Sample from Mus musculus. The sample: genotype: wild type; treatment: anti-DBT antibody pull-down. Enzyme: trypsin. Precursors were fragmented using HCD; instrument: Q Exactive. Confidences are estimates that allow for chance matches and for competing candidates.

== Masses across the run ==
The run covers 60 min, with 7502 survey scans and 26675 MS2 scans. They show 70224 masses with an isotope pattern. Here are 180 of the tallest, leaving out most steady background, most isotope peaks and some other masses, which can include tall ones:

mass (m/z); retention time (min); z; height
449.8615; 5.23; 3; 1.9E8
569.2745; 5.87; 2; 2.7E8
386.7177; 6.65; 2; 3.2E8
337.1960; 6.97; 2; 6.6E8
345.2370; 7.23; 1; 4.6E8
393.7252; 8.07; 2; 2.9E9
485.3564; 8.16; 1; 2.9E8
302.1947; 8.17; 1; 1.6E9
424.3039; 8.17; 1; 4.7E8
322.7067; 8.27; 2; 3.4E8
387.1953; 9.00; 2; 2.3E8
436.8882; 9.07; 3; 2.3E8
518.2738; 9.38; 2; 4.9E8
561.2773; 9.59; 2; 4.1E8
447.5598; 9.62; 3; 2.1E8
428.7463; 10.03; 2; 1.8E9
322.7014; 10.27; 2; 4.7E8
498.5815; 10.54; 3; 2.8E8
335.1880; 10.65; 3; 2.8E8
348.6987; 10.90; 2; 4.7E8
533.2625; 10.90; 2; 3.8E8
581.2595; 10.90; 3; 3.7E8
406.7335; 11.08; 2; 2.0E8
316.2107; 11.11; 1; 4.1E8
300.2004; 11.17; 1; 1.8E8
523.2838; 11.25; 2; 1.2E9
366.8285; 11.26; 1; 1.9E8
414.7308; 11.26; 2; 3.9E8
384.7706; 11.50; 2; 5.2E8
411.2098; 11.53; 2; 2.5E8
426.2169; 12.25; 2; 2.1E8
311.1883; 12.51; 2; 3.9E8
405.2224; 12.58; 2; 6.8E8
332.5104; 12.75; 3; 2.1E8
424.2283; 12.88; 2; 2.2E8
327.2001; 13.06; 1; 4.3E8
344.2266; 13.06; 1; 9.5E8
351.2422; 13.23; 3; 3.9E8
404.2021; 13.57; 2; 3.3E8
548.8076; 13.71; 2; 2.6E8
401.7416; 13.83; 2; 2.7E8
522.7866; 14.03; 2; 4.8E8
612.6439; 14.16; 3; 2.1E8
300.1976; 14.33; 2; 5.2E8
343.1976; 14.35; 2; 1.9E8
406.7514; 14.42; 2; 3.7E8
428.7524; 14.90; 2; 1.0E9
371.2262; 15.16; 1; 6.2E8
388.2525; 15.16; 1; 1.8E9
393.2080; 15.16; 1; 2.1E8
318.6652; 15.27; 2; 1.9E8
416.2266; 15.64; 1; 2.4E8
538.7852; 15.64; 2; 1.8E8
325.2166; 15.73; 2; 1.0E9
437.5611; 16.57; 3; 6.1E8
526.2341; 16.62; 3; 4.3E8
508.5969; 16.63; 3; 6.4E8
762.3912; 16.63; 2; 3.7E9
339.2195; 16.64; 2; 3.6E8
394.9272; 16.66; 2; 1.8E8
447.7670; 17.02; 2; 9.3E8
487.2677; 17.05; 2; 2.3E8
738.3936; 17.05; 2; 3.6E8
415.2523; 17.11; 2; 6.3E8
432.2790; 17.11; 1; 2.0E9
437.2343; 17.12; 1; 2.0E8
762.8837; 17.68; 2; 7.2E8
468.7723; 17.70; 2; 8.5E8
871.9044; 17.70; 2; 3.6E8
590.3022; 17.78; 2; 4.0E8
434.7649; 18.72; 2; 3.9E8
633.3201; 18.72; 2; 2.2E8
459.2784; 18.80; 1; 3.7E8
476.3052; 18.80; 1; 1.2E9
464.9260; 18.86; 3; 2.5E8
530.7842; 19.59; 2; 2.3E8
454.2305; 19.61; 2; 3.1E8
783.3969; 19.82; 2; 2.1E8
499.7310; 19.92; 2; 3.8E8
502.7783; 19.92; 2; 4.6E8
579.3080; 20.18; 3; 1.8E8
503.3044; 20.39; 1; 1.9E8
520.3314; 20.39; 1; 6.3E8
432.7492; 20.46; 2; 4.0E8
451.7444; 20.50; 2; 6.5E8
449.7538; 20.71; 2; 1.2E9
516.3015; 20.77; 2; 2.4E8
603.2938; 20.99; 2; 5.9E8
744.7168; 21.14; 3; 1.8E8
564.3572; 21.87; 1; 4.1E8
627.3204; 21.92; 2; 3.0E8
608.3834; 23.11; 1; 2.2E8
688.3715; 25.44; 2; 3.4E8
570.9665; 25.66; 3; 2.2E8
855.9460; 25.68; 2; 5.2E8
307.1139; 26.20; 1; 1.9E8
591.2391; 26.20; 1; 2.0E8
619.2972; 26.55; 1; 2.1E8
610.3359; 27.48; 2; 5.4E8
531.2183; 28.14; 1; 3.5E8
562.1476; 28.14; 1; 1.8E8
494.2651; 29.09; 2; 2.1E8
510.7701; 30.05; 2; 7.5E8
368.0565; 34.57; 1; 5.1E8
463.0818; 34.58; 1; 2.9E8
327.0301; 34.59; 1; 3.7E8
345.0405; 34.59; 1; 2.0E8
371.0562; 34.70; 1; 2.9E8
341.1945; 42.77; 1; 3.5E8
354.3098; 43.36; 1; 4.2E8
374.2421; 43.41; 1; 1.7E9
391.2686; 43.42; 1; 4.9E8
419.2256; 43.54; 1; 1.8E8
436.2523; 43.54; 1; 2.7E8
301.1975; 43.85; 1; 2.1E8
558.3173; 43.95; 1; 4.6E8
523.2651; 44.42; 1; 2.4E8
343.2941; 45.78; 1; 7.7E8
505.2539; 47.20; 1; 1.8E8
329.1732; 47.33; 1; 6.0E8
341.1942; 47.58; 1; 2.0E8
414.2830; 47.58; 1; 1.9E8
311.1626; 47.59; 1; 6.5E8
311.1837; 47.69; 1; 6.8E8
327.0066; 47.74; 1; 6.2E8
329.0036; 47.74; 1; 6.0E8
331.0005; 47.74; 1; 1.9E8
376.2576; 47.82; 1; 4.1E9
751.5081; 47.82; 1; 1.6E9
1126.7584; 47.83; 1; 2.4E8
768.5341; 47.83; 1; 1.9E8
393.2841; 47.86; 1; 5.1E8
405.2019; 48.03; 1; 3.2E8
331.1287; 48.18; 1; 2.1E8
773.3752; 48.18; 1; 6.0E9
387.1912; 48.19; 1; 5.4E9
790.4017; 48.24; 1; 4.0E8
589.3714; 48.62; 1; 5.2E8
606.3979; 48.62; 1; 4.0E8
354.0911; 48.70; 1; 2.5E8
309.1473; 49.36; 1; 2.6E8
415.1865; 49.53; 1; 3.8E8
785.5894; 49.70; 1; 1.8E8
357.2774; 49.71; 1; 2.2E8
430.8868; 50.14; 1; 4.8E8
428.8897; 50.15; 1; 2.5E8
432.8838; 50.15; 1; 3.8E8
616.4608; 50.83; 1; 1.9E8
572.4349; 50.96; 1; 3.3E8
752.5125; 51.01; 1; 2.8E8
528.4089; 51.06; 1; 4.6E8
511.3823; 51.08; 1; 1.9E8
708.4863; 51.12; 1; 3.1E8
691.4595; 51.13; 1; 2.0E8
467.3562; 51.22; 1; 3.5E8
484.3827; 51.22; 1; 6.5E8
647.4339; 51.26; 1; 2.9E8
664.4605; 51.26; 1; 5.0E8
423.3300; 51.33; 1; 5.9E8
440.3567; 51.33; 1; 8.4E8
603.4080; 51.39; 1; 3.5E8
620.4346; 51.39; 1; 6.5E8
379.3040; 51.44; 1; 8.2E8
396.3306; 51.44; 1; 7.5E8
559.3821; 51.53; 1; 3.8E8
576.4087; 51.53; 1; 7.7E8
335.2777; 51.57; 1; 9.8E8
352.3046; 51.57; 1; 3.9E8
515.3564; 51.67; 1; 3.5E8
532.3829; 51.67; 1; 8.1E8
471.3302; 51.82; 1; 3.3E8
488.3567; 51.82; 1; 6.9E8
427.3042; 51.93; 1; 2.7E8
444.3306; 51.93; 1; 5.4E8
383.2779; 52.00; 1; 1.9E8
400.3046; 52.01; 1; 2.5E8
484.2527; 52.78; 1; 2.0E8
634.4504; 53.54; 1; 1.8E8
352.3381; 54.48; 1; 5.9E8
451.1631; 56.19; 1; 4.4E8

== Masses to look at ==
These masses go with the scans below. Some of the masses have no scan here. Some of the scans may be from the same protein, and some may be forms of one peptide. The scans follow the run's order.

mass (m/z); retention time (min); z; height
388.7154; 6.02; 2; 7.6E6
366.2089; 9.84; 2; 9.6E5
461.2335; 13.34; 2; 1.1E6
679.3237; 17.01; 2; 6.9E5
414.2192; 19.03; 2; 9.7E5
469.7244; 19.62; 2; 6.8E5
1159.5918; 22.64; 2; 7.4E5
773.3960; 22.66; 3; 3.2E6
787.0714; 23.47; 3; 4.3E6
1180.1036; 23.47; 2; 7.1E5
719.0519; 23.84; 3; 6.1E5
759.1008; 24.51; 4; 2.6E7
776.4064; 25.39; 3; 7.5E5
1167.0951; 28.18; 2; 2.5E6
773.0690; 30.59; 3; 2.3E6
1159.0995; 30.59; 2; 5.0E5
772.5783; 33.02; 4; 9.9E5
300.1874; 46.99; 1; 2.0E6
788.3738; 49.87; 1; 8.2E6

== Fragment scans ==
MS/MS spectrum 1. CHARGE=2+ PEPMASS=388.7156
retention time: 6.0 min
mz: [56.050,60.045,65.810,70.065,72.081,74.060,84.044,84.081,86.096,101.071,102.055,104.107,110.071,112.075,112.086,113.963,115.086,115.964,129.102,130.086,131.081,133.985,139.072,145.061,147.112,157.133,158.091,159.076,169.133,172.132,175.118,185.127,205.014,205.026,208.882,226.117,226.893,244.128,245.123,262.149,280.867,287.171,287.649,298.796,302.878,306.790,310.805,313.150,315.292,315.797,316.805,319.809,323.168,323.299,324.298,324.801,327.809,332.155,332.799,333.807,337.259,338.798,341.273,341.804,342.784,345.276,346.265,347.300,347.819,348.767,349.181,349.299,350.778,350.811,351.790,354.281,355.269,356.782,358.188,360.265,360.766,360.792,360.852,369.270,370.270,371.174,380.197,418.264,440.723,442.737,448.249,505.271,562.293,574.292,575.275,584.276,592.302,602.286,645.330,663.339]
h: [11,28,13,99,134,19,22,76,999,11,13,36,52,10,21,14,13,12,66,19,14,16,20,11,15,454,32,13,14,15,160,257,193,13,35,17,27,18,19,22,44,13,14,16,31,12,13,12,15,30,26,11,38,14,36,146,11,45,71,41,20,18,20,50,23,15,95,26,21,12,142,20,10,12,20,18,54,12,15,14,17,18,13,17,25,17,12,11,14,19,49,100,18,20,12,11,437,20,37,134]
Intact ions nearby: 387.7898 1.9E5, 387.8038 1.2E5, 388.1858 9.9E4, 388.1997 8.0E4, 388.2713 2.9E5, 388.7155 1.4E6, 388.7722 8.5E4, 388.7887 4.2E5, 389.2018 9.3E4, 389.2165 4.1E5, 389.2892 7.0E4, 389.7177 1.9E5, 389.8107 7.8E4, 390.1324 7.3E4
Explained peaks:
175.118 → y_1 +R
262.149 → y_2 +S
349.181 → y_3 +S
448.249 → y_4 +V
505.271 → y_5 +G
592.302 → y_6 +S
663.339 → y_7 +A
185.127 → b_2 +LA
158.091 → y_1-NH3
245.123 → y_2-NH3
332.155 → y_3-NH3
574.292 → y_6-H2O
575.275 → y_6-NH3
287.649 → y_6-H2O²⁺
645.330 → y_7-H2O
323.168 → y_7-H2O²⁺
157.133 → a_2
380.197 → parent-NH3²⁺
131.081 → internal-AS-CO
145.061 → internal-SG
159.076 → internal-AS
226.117 → internal-SGV-H2O
244.128 → internal-SGV
60.045 → imm. S
72.081 → imm. V
86.096 → imm. L/I
112.086 → imm. R-NH3
Suggested sequence: LASGVSSR - 99%

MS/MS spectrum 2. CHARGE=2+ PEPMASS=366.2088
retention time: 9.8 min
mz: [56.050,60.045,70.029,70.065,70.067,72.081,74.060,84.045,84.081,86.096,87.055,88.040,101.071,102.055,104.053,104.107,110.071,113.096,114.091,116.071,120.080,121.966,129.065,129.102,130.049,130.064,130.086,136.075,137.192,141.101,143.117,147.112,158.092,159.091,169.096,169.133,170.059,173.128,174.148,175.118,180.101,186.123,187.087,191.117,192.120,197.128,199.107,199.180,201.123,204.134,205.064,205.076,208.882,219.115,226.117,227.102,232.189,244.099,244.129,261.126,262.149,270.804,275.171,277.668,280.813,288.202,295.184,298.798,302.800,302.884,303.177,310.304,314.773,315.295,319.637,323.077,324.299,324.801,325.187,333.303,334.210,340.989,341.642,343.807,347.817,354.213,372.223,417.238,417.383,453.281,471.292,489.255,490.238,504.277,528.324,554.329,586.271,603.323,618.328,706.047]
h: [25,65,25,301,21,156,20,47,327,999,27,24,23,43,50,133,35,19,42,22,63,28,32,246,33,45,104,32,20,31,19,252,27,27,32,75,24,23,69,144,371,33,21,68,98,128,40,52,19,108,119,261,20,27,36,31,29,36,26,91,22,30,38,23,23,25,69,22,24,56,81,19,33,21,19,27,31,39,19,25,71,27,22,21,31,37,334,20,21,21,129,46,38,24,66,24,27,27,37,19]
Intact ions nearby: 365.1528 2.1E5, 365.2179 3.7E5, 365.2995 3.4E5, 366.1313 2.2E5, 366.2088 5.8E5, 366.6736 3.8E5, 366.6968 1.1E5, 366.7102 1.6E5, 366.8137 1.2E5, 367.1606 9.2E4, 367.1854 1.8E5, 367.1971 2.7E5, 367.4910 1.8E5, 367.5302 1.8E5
Explained peaks:
147.112 → y_1 +K
204.134 → y_2 +G
275.171 → y_3 +A
372.223 → y_4 +P
471.292 → y_5 +V
618.328 → y_6 +M(ox)
261.126 → b_2 +LM(ox)
129.102 → y_1-H2O
130.086 → y_1-NH3
186.123 → y_2-H2O
354.213 → y_4-H2O
554.329 → y_6-CH4SO
197.128 → b_2-CH4SO
334.210 → parent-CH4SO²⁺
226.117 → internal-PAG
325.187 → internal-VPAG
70.065 → imm. P
72.081 → imm. V
84.081 → imm. K-NH3
86.096 → imm. L/I
104.053 → imm. M
Suggested sequence: LM(ox)VPAGK - 99%
Protein: Dehydrogenase/reductase SDR family member 1 (Dhrs1, Q99L04)

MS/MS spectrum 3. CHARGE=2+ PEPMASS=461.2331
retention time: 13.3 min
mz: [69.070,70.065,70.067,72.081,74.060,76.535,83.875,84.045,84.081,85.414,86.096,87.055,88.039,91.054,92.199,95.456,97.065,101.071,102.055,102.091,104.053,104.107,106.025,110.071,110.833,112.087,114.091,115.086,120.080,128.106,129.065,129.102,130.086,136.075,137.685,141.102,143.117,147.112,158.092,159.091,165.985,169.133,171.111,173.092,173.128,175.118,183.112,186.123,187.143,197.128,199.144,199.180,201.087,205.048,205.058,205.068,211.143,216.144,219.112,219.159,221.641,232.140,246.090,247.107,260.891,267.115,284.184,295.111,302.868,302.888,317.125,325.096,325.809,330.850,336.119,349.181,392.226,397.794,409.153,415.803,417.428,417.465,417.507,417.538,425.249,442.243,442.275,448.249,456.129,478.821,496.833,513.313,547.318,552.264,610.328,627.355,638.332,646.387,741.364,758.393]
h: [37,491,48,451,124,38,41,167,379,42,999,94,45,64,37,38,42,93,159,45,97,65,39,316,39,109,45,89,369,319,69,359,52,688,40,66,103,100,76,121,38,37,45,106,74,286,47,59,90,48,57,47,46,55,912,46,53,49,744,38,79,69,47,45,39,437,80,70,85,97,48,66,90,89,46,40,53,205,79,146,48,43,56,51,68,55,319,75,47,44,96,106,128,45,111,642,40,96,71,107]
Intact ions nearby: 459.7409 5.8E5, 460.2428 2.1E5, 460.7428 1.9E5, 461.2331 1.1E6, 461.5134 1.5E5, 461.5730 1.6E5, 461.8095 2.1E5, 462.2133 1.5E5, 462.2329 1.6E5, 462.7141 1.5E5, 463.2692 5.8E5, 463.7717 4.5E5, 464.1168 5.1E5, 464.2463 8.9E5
Explained peaks:
175.118 → y_1 +R
232.140 → y_2 +G
442.275 → y_4 +PL
221.641 → y_4²⁺
513.313 → y_5 +A
627.355 → y_6 +N
758.393 → y_7 +M
295.111 → b_2 +YM
409.153 → b_3 +N
158.092 → y_1-NH3
425.249 → y_4-NH3
610.328 → y_6-NH3
741.364 → y_7-NH3
267.115 → a_2
317.125 → internal-MNA
70.065 → imm. P
86.096 → imm. L/I
87.055 → imm. N
104.053 → imm. M
112.087 → imm. R-NH3
136.075 → imm. Y
Suggested sequence: YMNAPLGR - 99%
Protein: Putative mitochondrial transporter UCP3 (Ucp3, P56501)

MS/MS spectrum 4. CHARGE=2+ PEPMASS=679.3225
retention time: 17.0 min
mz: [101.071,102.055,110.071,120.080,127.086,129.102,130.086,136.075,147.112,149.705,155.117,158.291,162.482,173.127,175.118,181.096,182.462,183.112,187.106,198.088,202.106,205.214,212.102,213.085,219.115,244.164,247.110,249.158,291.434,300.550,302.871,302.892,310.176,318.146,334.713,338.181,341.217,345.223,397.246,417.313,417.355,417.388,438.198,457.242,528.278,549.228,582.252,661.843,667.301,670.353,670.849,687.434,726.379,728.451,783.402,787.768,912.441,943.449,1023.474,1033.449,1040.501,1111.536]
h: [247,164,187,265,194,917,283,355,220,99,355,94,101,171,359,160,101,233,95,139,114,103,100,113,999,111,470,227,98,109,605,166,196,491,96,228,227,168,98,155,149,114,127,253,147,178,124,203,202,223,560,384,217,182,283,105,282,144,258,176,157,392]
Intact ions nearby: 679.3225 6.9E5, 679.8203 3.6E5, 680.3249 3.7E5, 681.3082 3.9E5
Explained peaks:
147.112 → y_1 +K
310.176 → y_2 +Y
457.242 → y_3 +F
528.278 → y_4 +A
726.379 → y_6 +PT
783.402 → y_7 +G
912.441 → y_8 +E
1040.501 → y_9 +Q
1111.536 → y_10 +A
247.110 → b_2 +M(ox)V
318.146 → b_3 +A
129.102 → y_1-H2O
130.086 → y_1-NH3
1023.474 → y_9-NH3
183.112 → b_2-CH4SO
219.115 → a_2
101.071 → imm. Q
102.055 → imm. E
120.080 → imm. F
136.075 → imm. Y
Suggested sequence: M(ox)VAQEGPTAFYK - 99%
Protein: Putative mitochondrial transporter UCP3 (Ucp3, P56501)

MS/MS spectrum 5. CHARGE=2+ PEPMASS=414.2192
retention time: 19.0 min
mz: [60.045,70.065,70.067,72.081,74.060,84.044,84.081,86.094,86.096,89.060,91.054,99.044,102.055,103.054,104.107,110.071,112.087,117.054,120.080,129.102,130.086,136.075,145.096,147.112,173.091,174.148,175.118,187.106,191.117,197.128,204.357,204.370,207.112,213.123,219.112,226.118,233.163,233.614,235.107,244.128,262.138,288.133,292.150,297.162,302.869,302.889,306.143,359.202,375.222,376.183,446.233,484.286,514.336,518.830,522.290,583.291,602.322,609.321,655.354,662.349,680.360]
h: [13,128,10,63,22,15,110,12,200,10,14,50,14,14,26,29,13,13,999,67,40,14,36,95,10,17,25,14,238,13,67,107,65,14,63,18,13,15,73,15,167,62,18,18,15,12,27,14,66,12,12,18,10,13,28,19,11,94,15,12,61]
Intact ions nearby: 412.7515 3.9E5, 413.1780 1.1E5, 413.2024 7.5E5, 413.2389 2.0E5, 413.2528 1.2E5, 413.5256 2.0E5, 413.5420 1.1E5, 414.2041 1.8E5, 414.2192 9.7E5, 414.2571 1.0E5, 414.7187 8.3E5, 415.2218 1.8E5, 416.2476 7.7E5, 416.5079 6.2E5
Explained peaks: none
Suggested sequence: no peptide assigned

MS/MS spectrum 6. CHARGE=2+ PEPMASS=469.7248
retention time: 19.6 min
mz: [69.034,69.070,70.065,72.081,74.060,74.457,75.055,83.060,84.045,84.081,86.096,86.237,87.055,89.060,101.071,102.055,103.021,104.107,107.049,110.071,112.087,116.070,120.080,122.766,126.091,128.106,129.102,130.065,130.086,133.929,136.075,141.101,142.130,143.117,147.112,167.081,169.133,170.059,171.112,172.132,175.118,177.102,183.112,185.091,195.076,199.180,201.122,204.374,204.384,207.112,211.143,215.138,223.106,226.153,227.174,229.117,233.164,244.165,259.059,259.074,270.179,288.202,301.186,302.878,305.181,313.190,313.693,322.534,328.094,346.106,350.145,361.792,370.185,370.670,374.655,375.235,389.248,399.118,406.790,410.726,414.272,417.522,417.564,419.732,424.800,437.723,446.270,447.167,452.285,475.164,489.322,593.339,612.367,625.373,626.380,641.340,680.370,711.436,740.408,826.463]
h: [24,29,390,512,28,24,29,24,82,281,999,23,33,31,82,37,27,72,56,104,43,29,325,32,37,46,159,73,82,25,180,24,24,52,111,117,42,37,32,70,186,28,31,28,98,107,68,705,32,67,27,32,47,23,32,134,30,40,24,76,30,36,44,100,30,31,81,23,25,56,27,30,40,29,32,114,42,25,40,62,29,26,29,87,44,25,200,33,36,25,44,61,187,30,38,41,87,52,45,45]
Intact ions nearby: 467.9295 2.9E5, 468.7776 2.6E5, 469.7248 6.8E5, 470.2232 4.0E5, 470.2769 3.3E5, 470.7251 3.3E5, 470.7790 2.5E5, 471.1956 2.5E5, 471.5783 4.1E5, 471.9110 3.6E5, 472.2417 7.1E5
Explained peaks:
175.118 → y_1 +R
288.202 → y_2 +I
375.235 → y_3 +S
446.270 → y_4 +A
593.339 → y_5 +F
680.370 → y_6 +S
259.074 → b_2 +(pyro)-QM(ox)
346.106 → b_3 +S
195.076 → b_2-CH4SO
328.094 → b_3-H2O
475.164 → b_4-H2O
84.045 → a_1
437.723 → parent-CH4SO²⁺
86.096 → imm. L/I
101.071 → imm. Q
112.087 → imm. R-NH3
120.080 → imm. F
Suggested sequence: (pyro)-QM(ox)SFASIR - 90%
Protein: Putative mitochondrial transporter UCP3 (Ucp3, P56501)

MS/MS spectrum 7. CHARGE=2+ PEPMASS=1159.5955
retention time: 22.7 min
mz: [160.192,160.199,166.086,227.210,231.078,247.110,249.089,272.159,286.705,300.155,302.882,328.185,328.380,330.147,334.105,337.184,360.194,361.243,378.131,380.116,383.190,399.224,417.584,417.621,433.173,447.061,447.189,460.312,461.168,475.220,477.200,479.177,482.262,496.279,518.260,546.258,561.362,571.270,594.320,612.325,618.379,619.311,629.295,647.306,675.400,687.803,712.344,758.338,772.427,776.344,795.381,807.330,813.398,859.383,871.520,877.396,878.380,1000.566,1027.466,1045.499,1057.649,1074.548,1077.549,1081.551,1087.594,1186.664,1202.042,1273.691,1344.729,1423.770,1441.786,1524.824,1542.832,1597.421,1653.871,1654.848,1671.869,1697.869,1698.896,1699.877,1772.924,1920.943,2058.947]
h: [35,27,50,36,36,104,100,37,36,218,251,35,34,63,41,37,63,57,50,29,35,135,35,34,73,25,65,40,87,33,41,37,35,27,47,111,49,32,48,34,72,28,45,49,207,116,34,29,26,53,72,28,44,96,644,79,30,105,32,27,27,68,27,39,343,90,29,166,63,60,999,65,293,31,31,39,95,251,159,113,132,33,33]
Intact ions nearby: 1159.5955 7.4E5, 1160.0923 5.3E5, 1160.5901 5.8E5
Explained peaks:
361.243 → y_3 +TIK
460.312 → y_4 +V
561.362 → y_5 +T
618.379 → y_6 +G
675.400 → y_7 +G
871.520 → y_9 +PV
1000.566 → y_10 +E
1087.594 → y_11 +S
1186.664 → y_12 +V
1273.691 → y_13 +S
1344.729 → y_14 +A
1441.786 → y_15 +P
1542.832 → y_16 +T
1671.869 → y_17 +Q(deam)
1772.924 → y_18 +T
300.155 → b_3 +ADI
399.224 → b_4 +V
546.258 → b_5 +M(ox)
647.306 → b_6 +T
776.344 → b_7 +Q(deam)
877.396 → b_8 +T
1423.770 → y_15-H2O
1524.824 → y_16-H2O
1653.871 → y_17-H2O
1654.848 → y_17-NH3
482.262 → b_5-CH4SO
629.295 → b_6-H2O
758.338 → b_7-H2O
813.398 → b_8-CH4SO
859.383 → b_8-H2O
1027.466 → b_10-H2O
272.159 → a_3
518.260 → a_5
619.311 → a_6
231.078 → internal-M(ox)T-H2O
247.110 → internal-VM(ox)
249.089 → internal-M(ox)T
328.185 → internal-DIV
360.194 → internal-IVM(ox)
378.131 → internal-M(ox)TQ(deam)
383.190 → internal-EPVG
475.220 → internal-DIVM(ox)
477.200 → internal-VM(ox)TQ(deam)
479.177 → internal-M(ox)TQ(deam)T
571.270 → internal-PASVSE
Suggested sequence: ADIVM(ox)TQ(deam)TPASVSEPVGGTVTIK - 99%

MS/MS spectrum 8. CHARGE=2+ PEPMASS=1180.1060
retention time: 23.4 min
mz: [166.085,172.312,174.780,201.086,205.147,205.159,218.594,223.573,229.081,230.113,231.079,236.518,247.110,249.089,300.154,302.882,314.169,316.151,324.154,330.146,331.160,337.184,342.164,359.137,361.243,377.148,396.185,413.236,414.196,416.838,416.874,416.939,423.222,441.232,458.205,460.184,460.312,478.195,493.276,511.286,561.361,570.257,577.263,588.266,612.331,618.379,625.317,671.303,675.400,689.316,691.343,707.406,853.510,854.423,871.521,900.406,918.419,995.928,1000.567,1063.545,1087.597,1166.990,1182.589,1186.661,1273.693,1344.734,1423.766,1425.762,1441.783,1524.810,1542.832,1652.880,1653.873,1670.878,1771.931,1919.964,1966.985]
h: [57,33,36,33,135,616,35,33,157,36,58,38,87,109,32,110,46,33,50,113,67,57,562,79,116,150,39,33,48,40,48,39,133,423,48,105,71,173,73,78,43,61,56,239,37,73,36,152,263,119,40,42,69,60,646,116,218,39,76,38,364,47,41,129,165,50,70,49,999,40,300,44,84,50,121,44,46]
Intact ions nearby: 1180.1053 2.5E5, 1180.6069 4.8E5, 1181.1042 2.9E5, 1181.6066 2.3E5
Against scan 7, this peptide measures about 41.02 Da heavier. Recurring here: that scan's y_9, y_10, y_11, y_12, y_13, y_14, y_15 and y_16. Shifted by that mass: scan 7's b_8 to 918.419.
Explained peaks:
361.243 → y_3 +TIK
460.312 → y_4 +V
561.361 → y_5 +T
618.379 → y_6 +G
675.400 → y_7 +G
871.521 → y_9 +PV
1000.567 → y_10 +E
1087.597 → y_11 +S
1186.661 → y_12 +V
1273.693 → y_13 +S
1344.734 → y_14 +A
1441.783 → y_15 +P
1542.832 → y_16 +T
1670.878 → y_17 +Q
1771.931 → y_18 +T
229.081 → b_2 +(ac)-AD
342.164 → b_3 +I
441.232 → b_4 +V
588.266 → b_5 +M(ox)
689.316 → b_6 +T
918.419 → b_8 +QT
853.510 → y_9-H2O
1423.766 → y_15-H2O
1524.810 → y_16-H2O
1652.880 → y_17-H2O
1653.873 → y_17-NH3
324.154 → b_3-H2O
423.222 → b_4-H2O
570.257 → b_5-H2O
625.317 → b_6-CH4SO
671.303 → b_6-H2O
854.423 → b_8-CH4SO
900.406 → b_8-H2O
201.086 → a_2
314.169 → a_3
413.236 → a_4
230.113 → internal-TQ
231.079 → internal-M(ox)T-H2O
247.110 → internal-VM(ox)
249.089 → internal-M(ox)T
316.151 → internal-VSE
331.160 → internal-TQT
359.137 → internal-M(ox)TQ-H2O
377.148 → internal-M(ox)TQ
478.195 → internal-M(ox)TQT
511.286 → internal-PVGGTV
Suggested sequence: (ac)-ADIVM(ox)TQTPASVSEPVGGTVTIK - 99%

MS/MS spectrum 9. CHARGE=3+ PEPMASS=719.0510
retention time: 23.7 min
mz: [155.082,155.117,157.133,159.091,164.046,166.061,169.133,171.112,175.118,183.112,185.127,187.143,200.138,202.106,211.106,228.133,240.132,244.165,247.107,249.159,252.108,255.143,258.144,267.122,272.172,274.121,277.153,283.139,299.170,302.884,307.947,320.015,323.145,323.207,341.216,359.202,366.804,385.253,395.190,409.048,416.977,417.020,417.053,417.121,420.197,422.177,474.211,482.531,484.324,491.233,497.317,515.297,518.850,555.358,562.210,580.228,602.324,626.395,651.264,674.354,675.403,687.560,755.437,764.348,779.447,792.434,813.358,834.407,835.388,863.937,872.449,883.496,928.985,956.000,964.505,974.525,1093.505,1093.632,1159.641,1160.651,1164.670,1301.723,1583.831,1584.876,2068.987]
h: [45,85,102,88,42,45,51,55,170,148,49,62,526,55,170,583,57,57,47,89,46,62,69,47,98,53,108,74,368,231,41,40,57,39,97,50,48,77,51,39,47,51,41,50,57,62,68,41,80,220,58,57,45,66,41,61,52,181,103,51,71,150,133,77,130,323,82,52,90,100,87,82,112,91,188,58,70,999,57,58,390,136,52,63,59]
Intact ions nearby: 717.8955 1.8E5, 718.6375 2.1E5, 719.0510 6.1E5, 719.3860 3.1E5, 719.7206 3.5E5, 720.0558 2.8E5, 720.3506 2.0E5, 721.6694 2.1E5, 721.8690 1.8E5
Explained peaks:
175.118 → y_1 +R
272.172 → y_2 +P
385.253 → y_3 +I
484.324 → y_4 +V
555.358 → y_5 +A
626.395 → y_6 +A
755.437 → y_7 +E
883.496 → y_8 +Q
1093.632 → y_10 +PL
1164.670 → y_11 +A
1301.723 → y_12 +H
792.434 → y_15²⁺ +PAN
872.449 → y_16²⁺ +C(cam)
928.985 → y_17²⁺ +L
964.505 → y_18²⁺ +A
228.133 → b_2 +NL
299.170 → b_3 +A
255.143 → y_2-NH3
863.937 → y_16-NH3²⁺
956.000 → y_18-NH3²⁺
211.106 → b_2-NH3
200.138 → a_2
157.133 → internal-LA-CO
171.112 → internal-AV
185.127 → internal-LA
252.108 → internal-NH
274.121 → internal-LC(cam)
283.139 → internal-PAN
323.145 → internal-ANH
420.197 → internal-PANH
491.233 → internal-PANHA
Suggested sequence: NLALC(cam)PANHAPLQEAAVIPR - 99%
Protein: Junction plakoglobin (Jup, Q02257)

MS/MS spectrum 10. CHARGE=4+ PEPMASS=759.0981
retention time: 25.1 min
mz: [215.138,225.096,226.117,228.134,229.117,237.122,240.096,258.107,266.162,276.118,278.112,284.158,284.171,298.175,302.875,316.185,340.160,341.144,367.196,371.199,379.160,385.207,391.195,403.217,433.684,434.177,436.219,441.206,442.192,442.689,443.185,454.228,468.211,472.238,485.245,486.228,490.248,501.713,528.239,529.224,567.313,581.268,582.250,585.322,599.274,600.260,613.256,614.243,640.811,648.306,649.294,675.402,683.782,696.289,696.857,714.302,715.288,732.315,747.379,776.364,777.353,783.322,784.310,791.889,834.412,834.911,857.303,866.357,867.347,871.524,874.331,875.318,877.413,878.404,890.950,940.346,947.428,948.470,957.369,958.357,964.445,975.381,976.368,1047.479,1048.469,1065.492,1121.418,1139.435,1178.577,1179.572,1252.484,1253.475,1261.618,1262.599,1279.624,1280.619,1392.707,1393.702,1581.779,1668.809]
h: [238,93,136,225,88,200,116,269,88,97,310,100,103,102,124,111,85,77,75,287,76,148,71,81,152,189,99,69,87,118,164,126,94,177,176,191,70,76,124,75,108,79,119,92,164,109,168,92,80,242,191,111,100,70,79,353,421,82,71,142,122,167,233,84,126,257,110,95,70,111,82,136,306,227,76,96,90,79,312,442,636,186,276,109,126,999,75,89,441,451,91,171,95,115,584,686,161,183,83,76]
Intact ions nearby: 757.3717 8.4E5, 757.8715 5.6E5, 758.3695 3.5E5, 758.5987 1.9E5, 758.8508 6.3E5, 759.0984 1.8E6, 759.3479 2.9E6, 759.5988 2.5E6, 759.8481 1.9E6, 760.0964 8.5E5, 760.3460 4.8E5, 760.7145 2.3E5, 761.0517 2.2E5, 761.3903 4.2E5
Explained peaks:
284.171 → y_2 +HK
371.199 → y_3 +S
485.245 → y_4 +N
648.306 → y_5 +Y
776.364 → y_6 +Q
877.413 → y_7 +T
964.445 → y_8 +S
1065.492 → y_9 +T
1178.577 → y_10 +L
1279.624 → y_11 +T
1392.707 → y_12 +L
696.857 → y_12²⁺
747.379 → y_13²⁺ +T
834.412 → y_15²⁺ +SS
890.950 → y_16²⁺ +L
948.470 → y_17²⁺ +N(deam)
441.206 → b_4
528.239 → b_5 +S
599.274 → b_6 +A
714.302 → b_7 +D
874.331 → b_8 +C(cam)
975.381 → b_9 +T
1253.475 → b_11 +YN(deam)
266.162 → y_2-H2O
1047.479 → y_9-H2O
1048.469 → y_9-NH3
1261.618 → y_11-H2O
1262.599 → y_11-NH3
581.268 → b_6-H2O
582.250 → b_6-NH3
696.289 → b_7-H2O
857.303 → b_8-NH3
957.369 → b_9-H2O
958.357 → b_9-NH3
1121.418 → b_10-NH3
215.138 → internal-TL
225.096 → internal-SH
226.117 → internal-PQ
229.117 → internal-N(deam)L
258.107 → internal-SST-H2O
276.118 → internal-SST
278.112 → internal-YN
298.175 → internal-TLT-H2O
316.185 → internal-TLT
340.160 → internal-PQN
403.217 → internal-STLT
613.256 → internal-PQNSAD
1179.572 → y_10 M+1
1280.619 → y_11 M+1
1393.702 → y_12 M+1
Suggested sequence: TPQNSADC(cam)TYN(deam)LSSTLTLTSTQYNSHK - 75%; TPQN(deam)SADC(cam)TYNLSSTLTLTSTQYNSHK - 10%; TPQ(deam)NSADC(cam)TYNLSSTLTLTSTQYNSHK - 5%
The site of the modification is ambiguous.

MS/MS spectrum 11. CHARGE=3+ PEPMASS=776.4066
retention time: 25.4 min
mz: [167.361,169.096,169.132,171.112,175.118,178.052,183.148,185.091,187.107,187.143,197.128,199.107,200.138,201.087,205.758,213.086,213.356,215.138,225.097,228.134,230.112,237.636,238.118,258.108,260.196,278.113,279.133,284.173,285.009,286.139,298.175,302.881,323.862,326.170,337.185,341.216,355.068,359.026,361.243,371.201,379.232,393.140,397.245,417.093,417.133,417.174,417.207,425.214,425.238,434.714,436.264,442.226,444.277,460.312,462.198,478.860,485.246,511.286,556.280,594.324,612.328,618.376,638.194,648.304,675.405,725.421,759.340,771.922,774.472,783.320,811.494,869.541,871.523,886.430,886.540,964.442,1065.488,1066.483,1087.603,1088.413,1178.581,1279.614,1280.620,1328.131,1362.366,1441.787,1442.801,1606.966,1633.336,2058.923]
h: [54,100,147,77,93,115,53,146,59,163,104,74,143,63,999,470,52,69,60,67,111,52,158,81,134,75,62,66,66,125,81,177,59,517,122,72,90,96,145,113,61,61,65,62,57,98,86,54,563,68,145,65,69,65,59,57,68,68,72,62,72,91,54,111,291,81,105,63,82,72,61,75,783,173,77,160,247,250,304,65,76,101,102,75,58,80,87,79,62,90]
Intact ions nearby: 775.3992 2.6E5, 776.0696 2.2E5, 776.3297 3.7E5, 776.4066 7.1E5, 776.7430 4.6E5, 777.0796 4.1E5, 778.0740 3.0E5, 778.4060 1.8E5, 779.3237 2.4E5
Relative to scan 7, this peptide measures about 9.02 Da heavier. Recurring here: that scan's y_3, y_4, y_6, y_7, y_9, y_11 and y_15. Moved by the same mass: that scan's b_8 to 886.430.
Explained peaks:
260.196 → y_2 +IK
361.243 → y_3 +T
460.312 → y_4 +V
618.376 → y_6 +GT
675.405 → y_7 +G
774.472 → y_8 +V
871.523 → y_9 +P
436.264 → y_9²⁺
1087.603 → y_11 +SE
1441.787 → y_15
771.922 → y_16²⁺ +T
213.086 → b_2 +(+26)-AD
326.170 → b_3 +I
425.238 → b_4 +V
556.280 → b_5 +M
886.430 → b_8 +TQT
185.091 → a_2
298.175 → a_3
397.245 → a_4
442.226 → internal-PASVS
462.198 → internal-MTQT
511.286 → internal-PVGGTV
1442.801 → y_15 M+1
Suggested sequence: (+26)-ADIVMTQTPASVSEPVGGTVTIK - 90%

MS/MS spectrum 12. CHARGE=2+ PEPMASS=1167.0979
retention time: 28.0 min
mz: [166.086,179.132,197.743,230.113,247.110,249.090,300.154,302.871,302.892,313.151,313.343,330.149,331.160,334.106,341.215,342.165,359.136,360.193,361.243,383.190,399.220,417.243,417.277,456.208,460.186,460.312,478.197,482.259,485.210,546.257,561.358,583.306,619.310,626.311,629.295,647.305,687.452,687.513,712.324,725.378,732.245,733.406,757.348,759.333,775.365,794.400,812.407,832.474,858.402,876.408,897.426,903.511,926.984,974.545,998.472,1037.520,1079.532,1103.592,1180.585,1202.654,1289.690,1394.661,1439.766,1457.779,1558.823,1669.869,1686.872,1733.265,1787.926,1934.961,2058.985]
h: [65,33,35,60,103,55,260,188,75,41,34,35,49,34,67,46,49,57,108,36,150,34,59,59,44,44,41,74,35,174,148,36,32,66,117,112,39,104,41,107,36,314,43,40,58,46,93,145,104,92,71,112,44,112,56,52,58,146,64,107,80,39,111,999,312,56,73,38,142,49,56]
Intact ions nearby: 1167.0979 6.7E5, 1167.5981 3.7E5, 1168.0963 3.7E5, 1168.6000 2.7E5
Explained peaks:
361.243 → y_3 +TIK
460.312 → y_4 +V
561.358 → y_5 +T
1103.592 → y_11
1202.654 → y_12 +V
1289.690 → y_13 +S
1457.779 → y_15 +PA
1558.823 → y_16 +T
1686.872 → y_17 +Q
1787.926 → y_18 +T
1934.961 → y_19 +M(ox)
300.154 → b_3 +ADI
399.220 → b_4 +V
546.257 → b_5 +M(ox)
647.305 → b_6 +T
775.365 → b_7 +Q
876.408 → b_8 +T
1439.766 → y_15-H2O
1669.869 → y_17-NH3
482.259 → b_5-CH4SO
583.306 → b_6-CH4SO
629.295 → b_6-H2O
757.348 → b_7-H2O
812.407 → b_8-CH4SO
858.402 → b_8-H2O
619.310 → a_6
230.113 → internal-TQ
247.110 → internal-VM(ox)
249.090 → internal-M(ox)T
313.151 → internal-TQT-H2O
331.160 → internal-TQT
342.165 → internal-EP(ox)V
360.193 → internal-IVM(ox)
478.197 → internal-M(ox)TQT
Suggested sequence: ADIVM(ox)TQTPASVSEP(ox)VGGTVTIK - 50%

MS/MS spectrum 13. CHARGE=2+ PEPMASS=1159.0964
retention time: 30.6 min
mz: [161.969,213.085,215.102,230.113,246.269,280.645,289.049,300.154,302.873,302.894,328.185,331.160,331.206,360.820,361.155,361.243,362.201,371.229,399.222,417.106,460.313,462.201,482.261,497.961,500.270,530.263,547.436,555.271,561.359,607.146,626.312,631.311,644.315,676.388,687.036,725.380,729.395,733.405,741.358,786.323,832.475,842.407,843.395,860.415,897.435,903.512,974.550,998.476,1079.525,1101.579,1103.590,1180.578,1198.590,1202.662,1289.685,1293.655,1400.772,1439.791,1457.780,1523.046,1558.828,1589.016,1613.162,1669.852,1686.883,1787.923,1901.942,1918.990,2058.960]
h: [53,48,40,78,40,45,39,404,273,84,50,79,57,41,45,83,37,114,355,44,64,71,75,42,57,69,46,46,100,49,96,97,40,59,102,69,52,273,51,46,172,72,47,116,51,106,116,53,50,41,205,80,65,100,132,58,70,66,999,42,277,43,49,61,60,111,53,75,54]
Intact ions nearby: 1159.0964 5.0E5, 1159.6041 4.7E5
Against scan 7, this peptide measures about 1.00 Da lighter. Shared peaks include that scan's b_3, b_4, y_3, y_4 and y_5.
Explained peaks:
361.243 → y_3 +TIK
460.313 → y_4 +V
561.359 → y_5 +T
1103.590 → y_11
1202.662 → y_12 +V
1289.685 → y_13 +S
1457.780 → y_15 +PA
729.395 → y_15²⁺
1558.828 → y_16 +T
1686.883 → y_17 +Q
1787.923 → y_18 +T
1918.990 → y_19 +M
300.154 → b_3 +ADI
399.222 → b_4 +V
530.263 → b_5 +M
631.311 → b_6 +T
860.415 → b_8 +QT
1669.852 → y_17-NH3
1901.942 → y_19-NH3
741.358 → b_7-H2O
842.407 → b_8-H2O
843.395 → b_8-NH3
371.229 → a_4
230.113 → internal-TQ
328.185 → internal-DIV
331.160 → internal-TQT
361.155 → internal-MTQ
462.201 → internal-MTQT
Suggested sequence: ADIVMTQTPASVSEP(ox)VGGTVTIK - 70%

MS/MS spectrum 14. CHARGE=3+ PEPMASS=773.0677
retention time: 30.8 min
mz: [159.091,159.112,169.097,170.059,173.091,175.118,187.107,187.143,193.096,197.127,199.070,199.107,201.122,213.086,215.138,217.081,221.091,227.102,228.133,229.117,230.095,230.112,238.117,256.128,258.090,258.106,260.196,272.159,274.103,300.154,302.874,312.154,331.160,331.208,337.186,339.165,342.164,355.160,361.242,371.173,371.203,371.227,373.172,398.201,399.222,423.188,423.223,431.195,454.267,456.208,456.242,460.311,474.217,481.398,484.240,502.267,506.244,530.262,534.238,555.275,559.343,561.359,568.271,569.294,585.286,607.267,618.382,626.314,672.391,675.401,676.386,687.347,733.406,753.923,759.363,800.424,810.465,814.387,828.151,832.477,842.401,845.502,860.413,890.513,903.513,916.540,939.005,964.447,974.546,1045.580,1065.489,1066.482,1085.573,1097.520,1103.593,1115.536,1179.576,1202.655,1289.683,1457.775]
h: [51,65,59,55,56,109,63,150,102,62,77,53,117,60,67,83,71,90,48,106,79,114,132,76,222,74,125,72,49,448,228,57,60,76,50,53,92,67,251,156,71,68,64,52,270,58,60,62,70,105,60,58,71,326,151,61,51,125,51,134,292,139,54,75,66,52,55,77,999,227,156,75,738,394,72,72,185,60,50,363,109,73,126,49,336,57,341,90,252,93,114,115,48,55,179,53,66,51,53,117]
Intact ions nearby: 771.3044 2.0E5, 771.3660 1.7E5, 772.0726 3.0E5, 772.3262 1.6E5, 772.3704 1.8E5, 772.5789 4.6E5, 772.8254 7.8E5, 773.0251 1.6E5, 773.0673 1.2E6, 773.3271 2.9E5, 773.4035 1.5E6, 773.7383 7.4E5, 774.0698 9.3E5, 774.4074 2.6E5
Against scan 7, this peptide measures about 1.00 Da lighter. Recurring here: scan 7's b_3, b_4, y_3, y_4, y_5, y_6 and y_7.
Explained peaks:
260.196 → y_2 +IK
361.242 → y_3 +T
460.311 → y_4 +V
561.359 → y_5 +T
618.382 → y_6 +G
675.401 → y_7 +G
1103.593 → y_11
1202.655 → y_12 +V
1289.683 → y_13 +S
1457.775 → y_15 +PA
300.154 → b_3 +ADI
399.222 → b_4 +V
530.262 → b_5 +M
759.363 → b_7 +TQ
860.413 → b_8 +T
1115.536 → b_11 +PAS
1085.573 → y_11-H2O
842.401 → b_8-H2O
1097.520 → b_11-H2O
272.159 → a_3
371.227 → a_4
502.267 → a_5
238.117 → internal-PAS-H2O
256.128 → internal-PAS
331.160 → internal-TQT
342.164 → internal-EP(ox)V
398.201 → internal-QTPA
Suggested sequence: ADIVMTQTPASVSEP(ox)VGGTVTIK - 70%

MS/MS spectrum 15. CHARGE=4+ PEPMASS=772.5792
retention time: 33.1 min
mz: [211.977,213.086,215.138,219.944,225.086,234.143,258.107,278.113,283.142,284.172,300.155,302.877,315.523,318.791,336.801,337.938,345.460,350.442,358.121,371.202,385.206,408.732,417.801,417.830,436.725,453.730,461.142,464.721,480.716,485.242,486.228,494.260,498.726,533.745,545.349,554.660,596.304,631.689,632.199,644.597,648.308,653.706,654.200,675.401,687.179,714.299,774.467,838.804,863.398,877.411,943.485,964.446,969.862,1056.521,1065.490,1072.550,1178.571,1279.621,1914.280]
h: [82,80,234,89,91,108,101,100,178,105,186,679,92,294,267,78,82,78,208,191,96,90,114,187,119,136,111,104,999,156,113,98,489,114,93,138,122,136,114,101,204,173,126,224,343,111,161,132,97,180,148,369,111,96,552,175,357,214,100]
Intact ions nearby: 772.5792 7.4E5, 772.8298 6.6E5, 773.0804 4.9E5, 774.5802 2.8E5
Explained peaks: none
Suggested sequence: no reliable match

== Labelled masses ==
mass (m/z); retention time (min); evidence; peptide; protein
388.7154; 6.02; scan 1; LASGVSSR; -
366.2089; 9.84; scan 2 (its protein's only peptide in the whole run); LM(ox)VPAGK; Dhrs1 (rests on one peptide)
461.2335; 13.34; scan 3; YMNAPLGR; Ucp3
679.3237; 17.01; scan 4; M(ox)VAQEGPTAFYK; Ucp3
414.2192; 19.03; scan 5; not assigned; -
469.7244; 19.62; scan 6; (pyro)-QM(ox)SFASIR; Ucp3
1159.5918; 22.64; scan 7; ADIVM(ox)TQ(deam)TPASVSEPVGGTVTIK; -
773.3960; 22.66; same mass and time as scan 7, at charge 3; ADIVM(ox)TQ(deam)TPASVSEPVGGTVTIK; -
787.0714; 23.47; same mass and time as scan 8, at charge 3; (ac)-ADIVM(ox)TQTPASVSEPVGGTVTIK; -
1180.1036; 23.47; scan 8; (ac)-ADIVM(ox)TQTPASVSEPVGGTVTIK; -
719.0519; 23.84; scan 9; NLALC(cam)PANHAPLQEAAVIPR; Jup
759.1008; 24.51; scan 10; TPQNSADC(cam)TYN(deam)LSSTLTLTSTQYNSHK (site uncertain); -
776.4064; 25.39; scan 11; (+26)-ADIVMTQTPASVSEPVGGTVTIK; -
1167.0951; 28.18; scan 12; ADIVM(ox)TQTPASVSEP(ox)VGGTVTIK (only a guess); -
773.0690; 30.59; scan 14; ADIVMTQTPASVSEP(ox)VGGTVTIK (uncertain); -
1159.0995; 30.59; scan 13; ADIVMTQTPASVSEP(ox)VGGTVTIK (uncertain); -
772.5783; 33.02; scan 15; not assigned; -
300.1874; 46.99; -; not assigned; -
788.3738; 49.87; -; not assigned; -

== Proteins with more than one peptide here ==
- Scans 3, 4 and 6: 3 peptides of Putative mitochondrial transporter UCP3 (Ucp3, P56501). These scans cover residues 85-92, 241-248 and 259-270 of its 308 residues.